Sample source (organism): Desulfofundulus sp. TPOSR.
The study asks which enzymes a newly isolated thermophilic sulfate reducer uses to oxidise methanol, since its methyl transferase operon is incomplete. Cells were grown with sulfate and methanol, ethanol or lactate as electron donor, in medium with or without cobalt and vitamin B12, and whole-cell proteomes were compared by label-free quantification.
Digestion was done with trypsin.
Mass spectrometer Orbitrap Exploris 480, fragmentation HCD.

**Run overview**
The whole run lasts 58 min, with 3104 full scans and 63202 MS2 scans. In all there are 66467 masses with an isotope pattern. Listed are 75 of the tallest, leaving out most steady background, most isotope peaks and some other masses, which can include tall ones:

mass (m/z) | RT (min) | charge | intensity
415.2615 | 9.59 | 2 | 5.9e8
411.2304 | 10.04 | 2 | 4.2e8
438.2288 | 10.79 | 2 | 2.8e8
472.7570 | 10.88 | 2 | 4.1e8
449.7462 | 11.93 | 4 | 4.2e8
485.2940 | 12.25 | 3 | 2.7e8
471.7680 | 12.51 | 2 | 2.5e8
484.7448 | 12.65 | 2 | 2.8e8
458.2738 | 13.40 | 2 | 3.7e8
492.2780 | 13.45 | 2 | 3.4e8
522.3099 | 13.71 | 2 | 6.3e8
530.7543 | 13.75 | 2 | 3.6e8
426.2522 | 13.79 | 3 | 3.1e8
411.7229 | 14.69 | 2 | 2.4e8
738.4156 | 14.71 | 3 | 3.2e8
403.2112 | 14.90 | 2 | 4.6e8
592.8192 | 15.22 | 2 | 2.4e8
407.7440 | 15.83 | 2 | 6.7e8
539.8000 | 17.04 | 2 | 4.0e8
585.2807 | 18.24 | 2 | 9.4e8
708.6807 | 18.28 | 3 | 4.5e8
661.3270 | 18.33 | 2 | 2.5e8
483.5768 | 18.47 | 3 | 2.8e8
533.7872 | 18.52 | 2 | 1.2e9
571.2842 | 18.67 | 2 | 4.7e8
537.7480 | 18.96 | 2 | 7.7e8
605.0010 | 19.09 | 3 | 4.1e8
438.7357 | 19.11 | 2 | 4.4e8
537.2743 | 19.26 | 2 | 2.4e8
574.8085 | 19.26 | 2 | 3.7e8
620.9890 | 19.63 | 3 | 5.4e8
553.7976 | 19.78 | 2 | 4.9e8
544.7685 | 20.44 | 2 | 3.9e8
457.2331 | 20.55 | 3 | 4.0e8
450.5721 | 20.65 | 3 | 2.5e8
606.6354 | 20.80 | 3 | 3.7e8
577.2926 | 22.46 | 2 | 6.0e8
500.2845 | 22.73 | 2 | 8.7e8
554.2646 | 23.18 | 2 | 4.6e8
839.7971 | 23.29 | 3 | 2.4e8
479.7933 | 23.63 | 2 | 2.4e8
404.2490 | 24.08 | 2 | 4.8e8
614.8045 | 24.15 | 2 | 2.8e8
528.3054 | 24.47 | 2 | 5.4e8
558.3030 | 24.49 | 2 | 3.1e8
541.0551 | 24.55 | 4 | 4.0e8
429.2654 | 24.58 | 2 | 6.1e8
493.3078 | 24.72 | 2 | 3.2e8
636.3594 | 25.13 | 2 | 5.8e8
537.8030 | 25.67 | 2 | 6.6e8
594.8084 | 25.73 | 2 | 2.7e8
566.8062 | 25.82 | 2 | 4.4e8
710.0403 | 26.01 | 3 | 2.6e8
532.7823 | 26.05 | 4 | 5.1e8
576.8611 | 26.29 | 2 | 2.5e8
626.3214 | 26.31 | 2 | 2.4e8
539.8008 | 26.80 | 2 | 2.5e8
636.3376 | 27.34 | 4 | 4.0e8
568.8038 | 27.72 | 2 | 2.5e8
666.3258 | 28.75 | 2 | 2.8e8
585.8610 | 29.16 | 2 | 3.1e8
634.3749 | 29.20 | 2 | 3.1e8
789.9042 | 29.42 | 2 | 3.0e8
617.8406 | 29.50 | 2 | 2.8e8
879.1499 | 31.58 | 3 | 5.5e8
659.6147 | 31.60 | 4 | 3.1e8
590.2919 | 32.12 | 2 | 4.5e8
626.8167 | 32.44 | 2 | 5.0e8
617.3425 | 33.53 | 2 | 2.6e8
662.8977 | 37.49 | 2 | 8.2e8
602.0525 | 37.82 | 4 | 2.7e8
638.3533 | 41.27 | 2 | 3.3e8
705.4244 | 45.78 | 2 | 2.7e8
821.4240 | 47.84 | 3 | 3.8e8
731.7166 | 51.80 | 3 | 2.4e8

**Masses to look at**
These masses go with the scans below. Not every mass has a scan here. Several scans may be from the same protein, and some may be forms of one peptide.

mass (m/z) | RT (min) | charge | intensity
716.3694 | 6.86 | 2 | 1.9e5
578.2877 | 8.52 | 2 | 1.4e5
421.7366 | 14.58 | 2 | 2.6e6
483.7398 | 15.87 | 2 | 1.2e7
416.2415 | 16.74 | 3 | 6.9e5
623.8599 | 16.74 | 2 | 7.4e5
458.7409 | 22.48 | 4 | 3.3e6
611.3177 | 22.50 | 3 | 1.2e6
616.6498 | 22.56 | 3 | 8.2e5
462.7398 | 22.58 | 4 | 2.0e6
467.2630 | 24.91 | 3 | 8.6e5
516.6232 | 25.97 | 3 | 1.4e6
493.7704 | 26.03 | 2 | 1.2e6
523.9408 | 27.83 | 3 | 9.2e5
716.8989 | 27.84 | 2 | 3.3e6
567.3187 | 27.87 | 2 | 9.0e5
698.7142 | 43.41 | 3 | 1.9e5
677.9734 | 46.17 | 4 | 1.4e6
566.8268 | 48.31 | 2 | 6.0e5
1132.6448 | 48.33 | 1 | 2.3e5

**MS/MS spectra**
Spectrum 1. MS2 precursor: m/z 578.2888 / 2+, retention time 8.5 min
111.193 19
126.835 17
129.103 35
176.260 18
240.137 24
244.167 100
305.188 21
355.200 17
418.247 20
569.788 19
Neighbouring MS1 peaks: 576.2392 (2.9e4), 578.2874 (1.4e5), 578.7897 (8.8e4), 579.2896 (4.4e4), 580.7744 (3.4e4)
Candidate peptides:
- [Gln->pyro-Glu]-QKENNSVEPK | toss-up, 60%
Fragment assignments: 244.167 y2, 240.137 b2, 129.103 y1-H2O, 355.200 y3-H2O

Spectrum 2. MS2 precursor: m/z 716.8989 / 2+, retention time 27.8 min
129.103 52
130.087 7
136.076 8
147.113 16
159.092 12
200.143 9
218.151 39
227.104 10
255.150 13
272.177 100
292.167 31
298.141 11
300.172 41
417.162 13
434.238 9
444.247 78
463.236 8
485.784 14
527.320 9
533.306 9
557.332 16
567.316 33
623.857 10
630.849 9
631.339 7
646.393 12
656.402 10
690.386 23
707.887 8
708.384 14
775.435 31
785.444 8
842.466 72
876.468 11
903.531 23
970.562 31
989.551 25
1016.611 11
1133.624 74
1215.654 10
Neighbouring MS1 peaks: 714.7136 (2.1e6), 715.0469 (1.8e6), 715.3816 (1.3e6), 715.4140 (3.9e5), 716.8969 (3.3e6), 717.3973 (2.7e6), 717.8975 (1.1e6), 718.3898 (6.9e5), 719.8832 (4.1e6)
Candidate peptides:
- WIYKGEVLPEAK | near certain, 99%
Fragment assignments: 147.113 y1, 218.151 y2, 444.247 y4, 557.332 y5, 656.402 y6, 785.444 y7, 842.466 y8, 970.562 y9, 485.784 y9^2, 1133.624 y10, 567.316 y10^2, 623.857 y11^2, 300.172 b2, 463.236 b3, 876.468 b7, 989.551 b8, 1215.654 b10, 129.103 y1-H2O, 130.087 y1-NH3, 272.177 a2, 707.887 p-H2O^2, 708.384 p-NH3^2, 227.104 int. PE, 292.167 int. YK, 298.141 int. PEA, 136.076 Imm-Y, 159.092 Imm-W

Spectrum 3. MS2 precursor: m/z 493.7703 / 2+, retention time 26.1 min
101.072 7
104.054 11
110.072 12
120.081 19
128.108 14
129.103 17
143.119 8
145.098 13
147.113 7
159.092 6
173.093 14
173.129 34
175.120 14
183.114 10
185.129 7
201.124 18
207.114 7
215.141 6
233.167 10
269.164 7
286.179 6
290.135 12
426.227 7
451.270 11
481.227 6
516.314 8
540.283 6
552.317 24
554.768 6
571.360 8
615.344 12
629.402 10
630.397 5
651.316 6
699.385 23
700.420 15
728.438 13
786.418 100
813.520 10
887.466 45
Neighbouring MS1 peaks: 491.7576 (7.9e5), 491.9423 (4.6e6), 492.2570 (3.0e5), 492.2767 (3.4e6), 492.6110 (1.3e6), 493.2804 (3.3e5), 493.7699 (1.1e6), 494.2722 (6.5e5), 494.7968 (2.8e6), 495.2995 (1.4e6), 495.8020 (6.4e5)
Candidate peptides:
- VTSFTYLR | near certain, 99%
Fragment assignments: 175.120 y1, 451.270 y3, 552.317 y4, 699.385 y5, 786.418 y6, 887.466 y7, 201.124 b2, 183.114 b2-H2O, 173.129 a2, 120.081 Imm-F
Likely interfering peptide: TALALGLAQK (2+, m/z 493.31): 147.113 y1, 173.093 b2, 286.179 b3, 516.314 y5, 629.402 y6, 813.520 y8

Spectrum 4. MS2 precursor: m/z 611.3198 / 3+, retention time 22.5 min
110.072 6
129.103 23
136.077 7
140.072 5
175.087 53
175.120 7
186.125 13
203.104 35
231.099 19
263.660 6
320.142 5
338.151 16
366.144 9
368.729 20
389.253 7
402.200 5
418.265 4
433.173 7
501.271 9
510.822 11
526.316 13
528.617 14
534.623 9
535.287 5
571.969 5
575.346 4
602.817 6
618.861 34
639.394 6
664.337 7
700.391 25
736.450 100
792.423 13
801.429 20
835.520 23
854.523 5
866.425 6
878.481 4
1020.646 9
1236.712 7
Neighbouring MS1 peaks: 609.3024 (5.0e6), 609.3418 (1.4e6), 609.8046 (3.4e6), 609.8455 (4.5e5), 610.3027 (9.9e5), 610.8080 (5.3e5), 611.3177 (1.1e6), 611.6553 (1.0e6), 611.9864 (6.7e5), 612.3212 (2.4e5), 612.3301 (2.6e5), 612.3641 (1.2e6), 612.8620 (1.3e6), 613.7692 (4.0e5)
Candidate peptides:
- TEW[Oxidation]YSEGKVPLHTLR | very likely, 90%
Fragment assignments: 175.120 y1, 389.253 y3, 526.316 y4, 263.660 y4^2, 639.394 y5, 736.450 y6, 368.729 y6^2, 835.520 y7, 418.265 y7^2, 1020.646 y9, 510.822 y9^2, 575.346 y10^2, 1236.712 y11, 618.861 y11^2, 700.391 y12^2, 801.429 y13^2, 534.623 y13^3, 231.099 b2, 433.173 b3, 186.125 y3-H2O^2, 792.423 y13-H2O^2, 203.104 a2, 338.151 int. W[Oxidation]Y-CO, 366.144 int. W[Oxidation]Y, 402.200 int. SEGK, 110.072 Imm-H, 136.077 Imm-Y

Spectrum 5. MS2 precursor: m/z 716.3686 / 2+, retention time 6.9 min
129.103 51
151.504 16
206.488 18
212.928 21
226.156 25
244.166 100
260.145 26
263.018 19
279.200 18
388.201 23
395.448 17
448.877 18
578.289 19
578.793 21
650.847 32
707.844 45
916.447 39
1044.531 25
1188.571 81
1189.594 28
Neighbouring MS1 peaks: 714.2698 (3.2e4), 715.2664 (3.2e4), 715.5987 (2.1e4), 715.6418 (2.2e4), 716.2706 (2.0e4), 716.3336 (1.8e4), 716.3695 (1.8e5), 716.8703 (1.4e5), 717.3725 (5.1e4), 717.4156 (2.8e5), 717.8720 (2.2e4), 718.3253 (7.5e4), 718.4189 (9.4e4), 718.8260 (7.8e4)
Candidate peptides:
- MKQKENNSVEPK | very likely, 90%
Fragment assignments: 244.166 y2, 916.447 y8, 1044.531 y9, 650.847 y11^2, 260.145 b2, 388.201 b3, 1188.571 b10, 129.103 y1-H2O, 226.156 y2-H2O, 578.289 y10-NH3^2, 707.844 p-NH3^2, 578.793 y10-NH3^2+i

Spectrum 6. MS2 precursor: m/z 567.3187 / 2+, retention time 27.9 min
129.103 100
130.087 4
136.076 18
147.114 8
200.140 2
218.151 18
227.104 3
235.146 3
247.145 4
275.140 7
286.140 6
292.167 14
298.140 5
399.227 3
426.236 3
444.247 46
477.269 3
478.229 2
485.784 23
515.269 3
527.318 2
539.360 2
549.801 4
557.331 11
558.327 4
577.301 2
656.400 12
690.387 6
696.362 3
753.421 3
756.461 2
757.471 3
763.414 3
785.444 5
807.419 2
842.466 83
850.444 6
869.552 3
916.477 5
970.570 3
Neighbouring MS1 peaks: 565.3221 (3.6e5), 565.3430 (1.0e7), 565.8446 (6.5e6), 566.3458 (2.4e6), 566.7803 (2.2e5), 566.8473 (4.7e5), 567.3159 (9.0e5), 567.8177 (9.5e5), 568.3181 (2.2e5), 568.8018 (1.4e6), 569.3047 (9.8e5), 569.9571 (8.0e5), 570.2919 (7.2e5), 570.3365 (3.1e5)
Compared with scan 2, the neutral mass is about 299.16 Da lighter. Shared peaks include scan 2's y2, y4, y5, y6, y7, y8, y9 and y9^2. Shifted by that mass: scan 2's b7 to 577.301 (b5 here), b8 to 690.387 (b6 here), b10 to 916.477 (b8 here).
Candidate peptides:
- YKGEVLPEAK | near certain, 99%
Fragment assignments: 147.114 y1, 218.151 y2, 444.247 y4, 557.331 y5, 656.400 y6, 785.444 y7, 842.466 y8, 970.570 y9, 485.784 y9^2, 292.167 b2, 478.229 b4, 577.301 b5, 690.387 b6, 916.477 b8, 129.103 y1-H2O, 130.087 y1-NH3, 200.140 y2-H2O, 426.236 y4-H2O, 477.269 y9-NH3^2, 275.140 b2-NH3, 227.104 int. PE, 286.140 int. GEV, 298.140 int. PEA, 399.227 int. GEVL, 136.076 Imm-Y

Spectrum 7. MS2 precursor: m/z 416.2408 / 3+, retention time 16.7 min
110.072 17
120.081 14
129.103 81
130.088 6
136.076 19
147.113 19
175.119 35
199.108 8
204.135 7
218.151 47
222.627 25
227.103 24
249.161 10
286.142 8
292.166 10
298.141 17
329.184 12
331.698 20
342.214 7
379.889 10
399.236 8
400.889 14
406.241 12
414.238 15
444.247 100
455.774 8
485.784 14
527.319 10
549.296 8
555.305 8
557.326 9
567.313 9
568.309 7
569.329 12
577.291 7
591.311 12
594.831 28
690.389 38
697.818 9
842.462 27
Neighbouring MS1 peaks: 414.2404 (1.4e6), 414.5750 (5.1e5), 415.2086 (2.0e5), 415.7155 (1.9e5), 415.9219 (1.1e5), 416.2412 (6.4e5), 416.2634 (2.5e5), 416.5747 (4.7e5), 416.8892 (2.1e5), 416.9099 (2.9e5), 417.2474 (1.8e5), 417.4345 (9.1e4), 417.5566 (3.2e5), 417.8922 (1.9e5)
Relative to scan 6, this peptide measures about 113.08 Da heavier. The peaks in common include scan 6's y1, y2, y4, y5, y8 and y9^2. Moved by the same mass: that scan's b4 to 591.311 (b5 here), b5 to 690.389 (b6 here).
Candidate peptides:
- IYKGEVLPEAK | near certain, 99%
Fragment assignments: 147.113 y1, 218.151 y2, 444.247 y4, 222.627 y4^2, 557.326 y5, 842.462 y8, 485.784 y9^2, 567.313 y10^2, 591.311 b5, 690.389 b6, 129.103 y1-H2O, 130.088 y1-NH3, 329.184 y3-H2O, 249.161 a2, 199.108 int. PE-CO, 227.103 int. PE, 286.142 int. GEV, 292.166 int. YK, 298.141 int. PEA, 414.238 int. KGEV, 136.076 Imm-Y

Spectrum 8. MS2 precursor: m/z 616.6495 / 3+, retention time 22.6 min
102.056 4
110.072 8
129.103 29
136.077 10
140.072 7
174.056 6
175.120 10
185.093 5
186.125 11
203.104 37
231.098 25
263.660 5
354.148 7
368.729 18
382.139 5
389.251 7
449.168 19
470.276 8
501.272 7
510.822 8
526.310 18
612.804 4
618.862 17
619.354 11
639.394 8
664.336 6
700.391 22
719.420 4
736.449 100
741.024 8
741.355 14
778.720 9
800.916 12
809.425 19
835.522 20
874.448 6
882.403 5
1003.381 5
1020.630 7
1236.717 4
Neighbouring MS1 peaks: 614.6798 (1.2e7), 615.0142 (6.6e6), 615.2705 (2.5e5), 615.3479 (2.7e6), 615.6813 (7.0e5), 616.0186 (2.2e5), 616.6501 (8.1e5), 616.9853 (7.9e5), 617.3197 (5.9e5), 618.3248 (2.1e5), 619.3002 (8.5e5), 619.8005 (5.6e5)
Compared with scan 4, the neutral mass is about 15.99 Da heavier. The peaks in common include that scan's y6, y6^2, y7, y9, y9^2, y11, y11^2 and y12^2. Moved by the same mass, divided by the ion's charge: that scan's b3 to 449.168, y13^2 to 809.425.
Candidate peptides:
- TEW[Dioxidation]YSEGKVPLHTLR | very likely, 90%
Fragment assignments: 175.120 y1, 389.251 y3, 526.310 y4, 263.660 y4^2, 639.394 y5, 736.449 y6, 368.729 y6^2, 835.522 y7, 1020.630 y9, 510.822 y9^2, 1236.717 y11, 618.862 y11^2, 700.391 y12^2, 809.425 y13^2, 231.098 b2, 449.168 b3, 186.125 y3-H2O^2, 719.420 y6-NH3, 800.916 y13-NH3^2, 203.104 a2, 354.148 int. W[Dioxidation]Y-CO, 382.139 int. W[Dioxidation]Y, 102.056 Imm-E, 110.072 Imm-H, 136.077 Imm-Y

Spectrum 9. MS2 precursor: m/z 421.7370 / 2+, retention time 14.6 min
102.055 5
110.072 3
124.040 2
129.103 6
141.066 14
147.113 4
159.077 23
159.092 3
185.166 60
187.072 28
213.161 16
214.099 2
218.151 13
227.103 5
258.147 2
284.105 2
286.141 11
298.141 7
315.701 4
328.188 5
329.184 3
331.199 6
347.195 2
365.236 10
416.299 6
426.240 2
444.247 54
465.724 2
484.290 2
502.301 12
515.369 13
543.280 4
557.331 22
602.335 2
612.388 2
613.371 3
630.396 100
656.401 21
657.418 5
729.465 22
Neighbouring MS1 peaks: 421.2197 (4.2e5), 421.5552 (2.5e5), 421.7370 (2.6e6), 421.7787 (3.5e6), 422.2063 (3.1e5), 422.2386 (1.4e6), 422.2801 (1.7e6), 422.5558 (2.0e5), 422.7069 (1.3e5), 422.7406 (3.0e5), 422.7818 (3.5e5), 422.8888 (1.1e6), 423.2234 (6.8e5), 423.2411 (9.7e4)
Compared with scan 6, this peptide measures about 291.16 Da lighter. Shared peaks include that scan's y1, y2, y4, y5 and y6. Shifted by that mass: scan 6's b4 to 187.072 (b2 here), b5 to 286.141 (b3 here).
Candidate peptides:
- GEVLPEAK | near certain, 99%
Fragment assignments: 147.113 y1, 218.151 y2, 347.195 y3, 444.247 y4, 557.331 y5, 656.401 y6, 187.072 b2, 286.141 b3, 129.103 y1-H2O, 329.184 y3-H2O, 426.240 y4-H2O, 159.077 a2, 258.147 a3, 298.141 int. PEA, 102.055 Imm-E

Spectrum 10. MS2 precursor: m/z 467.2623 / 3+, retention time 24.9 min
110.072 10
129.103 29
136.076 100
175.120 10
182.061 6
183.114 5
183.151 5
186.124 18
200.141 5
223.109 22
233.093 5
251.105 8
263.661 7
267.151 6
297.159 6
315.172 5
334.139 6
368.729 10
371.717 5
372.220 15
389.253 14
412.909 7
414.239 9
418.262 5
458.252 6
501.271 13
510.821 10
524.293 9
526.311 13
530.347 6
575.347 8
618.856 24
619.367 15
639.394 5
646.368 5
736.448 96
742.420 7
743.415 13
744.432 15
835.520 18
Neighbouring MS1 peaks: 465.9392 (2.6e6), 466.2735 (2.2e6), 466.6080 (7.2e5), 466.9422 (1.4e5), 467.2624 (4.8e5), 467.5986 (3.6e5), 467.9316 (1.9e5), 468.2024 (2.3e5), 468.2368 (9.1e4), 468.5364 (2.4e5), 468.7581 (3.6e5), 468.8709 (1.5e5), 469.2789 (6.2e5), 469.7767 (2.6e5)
Compared with scan 4, the neutral mass is about 432.17 Da lighter. Shared peaks include scan 4's y5, y6, y6^2, y7, y7^2, y9^2, y10^2 and y11^2.
Candidate peptides:
- YSEGKVPLHTLR | near certain, 99%
Fragment assignments: 175.120 y1, 389.253 y3, 526.311 y4, 263.661 y4^2, 639.394 y5, 736.448 y6, 368.729 y6^2, 835.520 y7, 418.262 y7^2, 510.821 y9^2, 575.347 y10^2, 618.856 y11^2, 412.909 y11^3, 251.105 b2, 186.124 y3-H2O^2, 233.093 b2-H2O, 223.109 a2, 414.239 int. EGKV, 110.072 Imm-H, 136.076 Imm-Y

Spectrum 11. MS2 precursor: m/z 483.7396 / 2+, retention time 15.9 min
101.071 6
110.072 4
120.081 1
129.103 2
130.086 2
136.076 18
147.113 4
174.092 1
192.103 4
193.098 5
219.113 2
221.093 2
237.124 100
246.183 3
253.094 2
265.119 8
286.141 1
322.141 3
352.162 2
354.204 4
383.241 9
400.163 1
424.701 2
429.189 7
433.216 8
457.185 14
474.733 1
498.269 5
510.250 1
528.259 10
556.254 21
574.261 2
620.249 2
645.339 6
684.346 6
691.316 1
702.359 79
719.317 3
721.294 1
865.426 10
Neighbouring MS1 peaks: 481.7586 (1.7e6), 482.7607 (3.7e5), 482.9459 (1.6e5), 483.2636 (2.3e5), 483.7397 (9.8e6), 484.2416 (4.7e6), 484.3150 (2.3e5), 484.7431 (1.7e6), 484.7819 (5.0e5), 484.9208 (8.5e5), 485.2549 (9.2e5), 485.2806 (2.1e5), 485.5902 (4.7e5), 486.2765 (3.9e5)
Candidate peptides:
- TYGFDHVK | near certain, 99%
Fragment assignments: 147.113 y1, 246.183 y2, 383.241 y3, 498.269 y4, 645.339 y5, 702.359 y6, 865.426 y7, 433.216 y7^2, 265.119 b2, 322.141 b3, 721.294 b6, 129.103 y1-H2O, 130.086 y1-NH3, 684.346 y6-H2O, 424.701 y7-NH3^2, 237.124 a2, 474.733 p-H2O^2, 193.098 int. YG-CO, 221.093 int. YG, 253.094 int. DH, 352.162 int. DHV, 400.163 int. FDH, 457.185 int. GFDH, 110.072 Imm-H, 120.081 Imm-F, 136.076 Imm-Y

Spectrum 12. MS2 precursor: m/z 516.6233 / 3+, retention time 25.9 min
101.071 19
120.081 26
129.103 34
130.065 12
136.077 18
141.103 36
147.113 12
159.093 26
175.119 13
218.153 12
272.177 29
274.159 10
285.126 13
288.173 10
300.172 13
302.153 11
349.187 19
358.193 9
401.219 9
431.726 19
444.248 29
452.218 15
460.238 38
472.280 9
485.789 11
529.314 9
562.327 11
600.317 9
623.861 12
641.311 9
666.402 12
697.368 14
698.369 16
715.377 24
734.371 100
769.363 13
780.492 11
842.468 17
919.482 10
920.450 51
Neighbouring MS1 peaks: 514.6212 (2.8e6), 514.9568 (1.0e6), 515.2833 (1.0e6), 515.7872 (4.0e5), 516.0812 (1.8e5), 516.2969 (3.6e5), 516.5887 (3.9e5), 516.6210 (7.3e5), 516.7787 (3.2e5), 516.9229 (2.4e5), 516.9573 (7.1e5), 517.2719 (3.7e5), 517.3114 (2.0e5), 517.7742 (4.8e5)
Relative to scan 2, this peptide measures about 115.06 Da heavier. Recurring here: that scan's y1, y2, y4, y8, y9^2 and y11^2.
Candidate peptides:
- VW[Oxidation]IYKGEVLPEAK | likely, 75%
Fragment assignments: 147.113 y1, 218.153 y2, 444.248 y4, 842.468 y8, 485.789 y9^2, 623.861 y11^2, 302.153 b2, 129.103 y1-H2O, 274.159 a2, 349.187 int. YKG, 136.077 Imm-Y, 159.093 Imm-W

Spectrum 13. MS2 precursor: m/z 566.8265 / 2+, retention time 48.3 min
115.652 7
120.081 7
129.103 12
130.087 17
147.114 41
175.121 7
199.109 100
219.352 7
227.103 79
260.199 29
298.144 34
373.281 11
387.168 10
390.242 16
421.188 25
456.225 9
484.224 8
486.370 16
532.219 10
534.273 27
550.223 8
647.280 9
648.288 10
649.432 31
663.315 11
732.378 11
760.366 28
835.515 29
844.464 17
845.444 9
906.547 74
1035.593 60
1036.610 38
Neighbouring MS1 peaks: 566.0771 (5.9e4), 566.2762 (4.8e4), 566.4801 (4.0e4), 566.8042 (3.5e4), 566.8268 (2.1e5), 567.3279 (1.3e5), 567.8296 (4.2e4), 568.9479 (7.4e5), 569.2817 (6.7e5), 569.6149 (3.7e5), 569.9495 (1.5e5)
Candidate peptides:
- PEAWYLLLK | near certain, 99%
Fragment assignments: 147.114 y1, 260.199 y2, 373.281 y3, 486.370 y4, 649.432 y5, 835.515 y6, 906.547 y7, 1035.593 y8, 227.103 b2, 298.144 b3, 484.224 b4, 647.280 b5, 760.366 b6, 129.103 y1-H2O, 130.087 y1-NH3, 199.109 a2, 456.225 a4, 732.378 a6, 387.168 int. EAW, 390.242 int. YLL, 421.188 int. AWY, 534.273 int. AWYL

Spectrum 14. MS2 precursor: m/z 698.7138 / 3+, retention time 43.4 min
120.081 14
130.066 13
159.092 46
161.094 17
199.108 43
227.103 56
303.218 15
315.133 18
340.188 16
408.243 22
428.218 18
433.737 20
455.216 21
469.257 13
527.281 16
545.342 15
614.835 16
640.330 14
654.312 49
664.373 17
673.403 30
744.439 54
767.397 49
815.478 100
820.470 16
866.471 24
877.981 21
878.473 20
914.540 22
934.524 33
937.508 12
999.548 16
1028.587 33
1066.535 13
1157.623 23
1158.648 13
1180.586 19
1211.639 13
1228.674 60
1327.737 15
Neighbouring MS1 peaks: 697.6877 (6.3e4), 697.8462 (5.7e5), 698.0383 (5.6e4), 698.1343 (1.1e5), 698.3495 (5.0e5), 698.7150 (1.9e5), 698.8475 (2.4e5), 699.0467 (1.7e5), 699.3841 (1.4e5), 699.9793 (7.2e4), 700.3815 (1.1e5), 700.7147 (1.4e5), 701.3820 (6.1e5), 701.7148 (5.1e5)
Candidate peptides:
- PELDAQLVAENVAAQIEKR | near certain, 99%
Fragment assignments: 303.218 y2, 545.342 y4, 673.403 y5, 744.439 y6, 815.478 y7, 408.243 y7^2, 914.540 y8, 1028.587 y9, 1157.623 y10, 1228.674 y11, 614.835 y11^2, 1327.737 y12, 664.373 y12^2, 820.470 y15^2, 877.981 y16^2, 934.524 y17^2, 227.103 b2, 340.188 b3, 455.216 b4, 654.312 b6, 767.397 b7, 866.471 b8, 937.508 b9, 1066.535 b10, 1180.586 b11, 1211.639 y11-NH3, 199.108 a2, 315.133 int. DAQ, 428.218 int. LDAQ

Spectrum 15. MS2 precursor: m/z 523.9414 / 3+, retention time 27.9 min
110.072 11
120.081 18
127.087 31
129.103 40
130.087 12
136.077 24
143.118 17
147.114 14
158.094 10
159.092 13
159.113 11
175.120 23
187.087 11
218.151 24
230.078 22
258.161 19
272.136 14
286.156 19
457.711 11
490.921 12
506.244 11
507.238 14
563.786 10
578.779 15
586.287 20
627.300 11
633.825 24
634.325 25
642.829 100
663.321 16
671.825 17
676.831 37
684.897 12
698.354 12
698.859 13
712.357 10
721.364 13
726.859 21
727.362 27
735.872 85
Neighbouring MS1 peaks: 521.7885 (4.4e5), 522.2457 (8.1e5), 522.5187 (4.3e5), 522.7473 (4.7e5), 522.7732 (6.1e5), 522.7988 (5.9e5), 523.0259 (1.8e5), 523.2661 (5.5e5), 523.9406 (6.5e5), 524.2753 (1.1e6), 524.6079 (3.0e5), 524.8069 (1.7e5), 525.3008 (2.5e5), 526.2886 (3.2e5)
Candidate peptides:
- VWIYKGEVLPEAK with a calcium ion in place of two protons (+37.947 Da); the site is not settled | very likely, 90%
Fragment assignments: 147.114 y1, 218.151 y2, 586.287 y10^2, 642.829 y11^2, 735.872 y12^2, 490.921 y12^3, 286.156 b2, 457.711 b7^2, 507.238 b8^2, 563.786 b9^2, 676.831 b11^2, 712.357 b12^2, 129.103 y1-H2O, 130.087 y1-NH3, 633.825 y11-H2O^2, 634.325 y11-NH3^2, 726.859 y12-H2O^2, 727.362 y12-NH3^2, 258.161 a2, 136.077 Imm-Y, 159.092 Imm-W

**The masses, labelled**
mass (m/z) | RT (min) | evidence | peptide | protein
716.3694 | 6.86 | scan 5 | MKQKENNSVEPK | Uncharacterized protein (A0A1M6E705)
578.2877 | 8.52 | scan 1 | [Gln->pyro-Glu]-QKENNSVEPK (uncertain) | Uncharacterized protein (A0A1M6E705), if the peptide is right
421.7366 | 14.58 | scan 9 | GEVLPEAK | rpsC
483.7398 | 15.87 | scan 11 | TYGFDHVK | Thymidylate synthase (A0A1M6IZ61)
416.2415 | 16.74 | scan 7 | IYKGEVLPEAK | rpsC
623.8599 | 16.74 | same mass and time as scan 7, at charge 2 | IYKGEVLPEAK | rpsC
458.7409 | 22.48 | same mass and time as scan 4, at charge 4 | TEW[Oxidation]YSEGKVPLHTLR | rpsC
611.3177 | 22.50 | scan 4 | TEW[Oxidation]YSEGKVPLHTLR | rpsC
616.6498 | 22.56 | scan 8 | TEW[Dioxidation]YSEGKVPLHTLR | rpsC
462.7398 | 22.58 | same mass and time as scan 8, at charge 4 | TEW[Dioxidation]YSEGKVPLHTLR | rpsC
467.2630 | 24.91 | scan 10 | YSEGKVPLHTLR | rpsC
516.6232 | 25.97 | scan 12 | VW[Oxidation]IYKGEVLPEAK (uncertain) | rpsC, if the peptide is right
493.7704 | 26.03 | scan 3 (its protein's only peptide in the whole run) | VTSFTYLR | O-antigen ligase (A0A1M6FUJ7) (rests on one peptide)
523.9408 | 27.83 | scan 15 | VWIYKGEVLPEAK with a calcium ion in place of two protons (+37.947 Da); the site is not settled | rpsC
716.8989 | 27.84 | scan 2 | WIYKGEVLPEAK | rpsC
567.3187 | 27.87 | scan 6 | YKGEVLPEAK | rpsC
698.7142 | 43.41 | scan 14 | PELDAQLVAENVAAQIEKR | rpsC
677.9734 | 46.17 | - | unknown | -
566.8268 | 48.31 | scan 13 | PEAWYLLLK | Thymidylate synthase (A0A1M6IZ61)
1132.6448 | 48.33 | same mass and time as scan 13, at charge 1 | PEAWYLLLK | Thymidylate synthase (A0A1M6IZ61)

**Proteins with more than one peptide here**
- Scans 2, 4, 6, 7, 8, 9, 10, 14 and 15: 8 peptides of Small ribosomal subunit protein uS3 (rpsC, A0A1M6G884, Desulfofundulus thermosubterraneus). These scans cover residues 109-127, 165-179 and 200-212 of its 229 residues. Scan 12 may belong here too.
- Scans 11 and 13: 2 peptides of Thymidylate synthase (SAMN02745219_02458, A0A1M6IZ61, Desulfofundulus thermosubterraneus). These scans cover residues 20-28 and 132-139 of its 248 residues.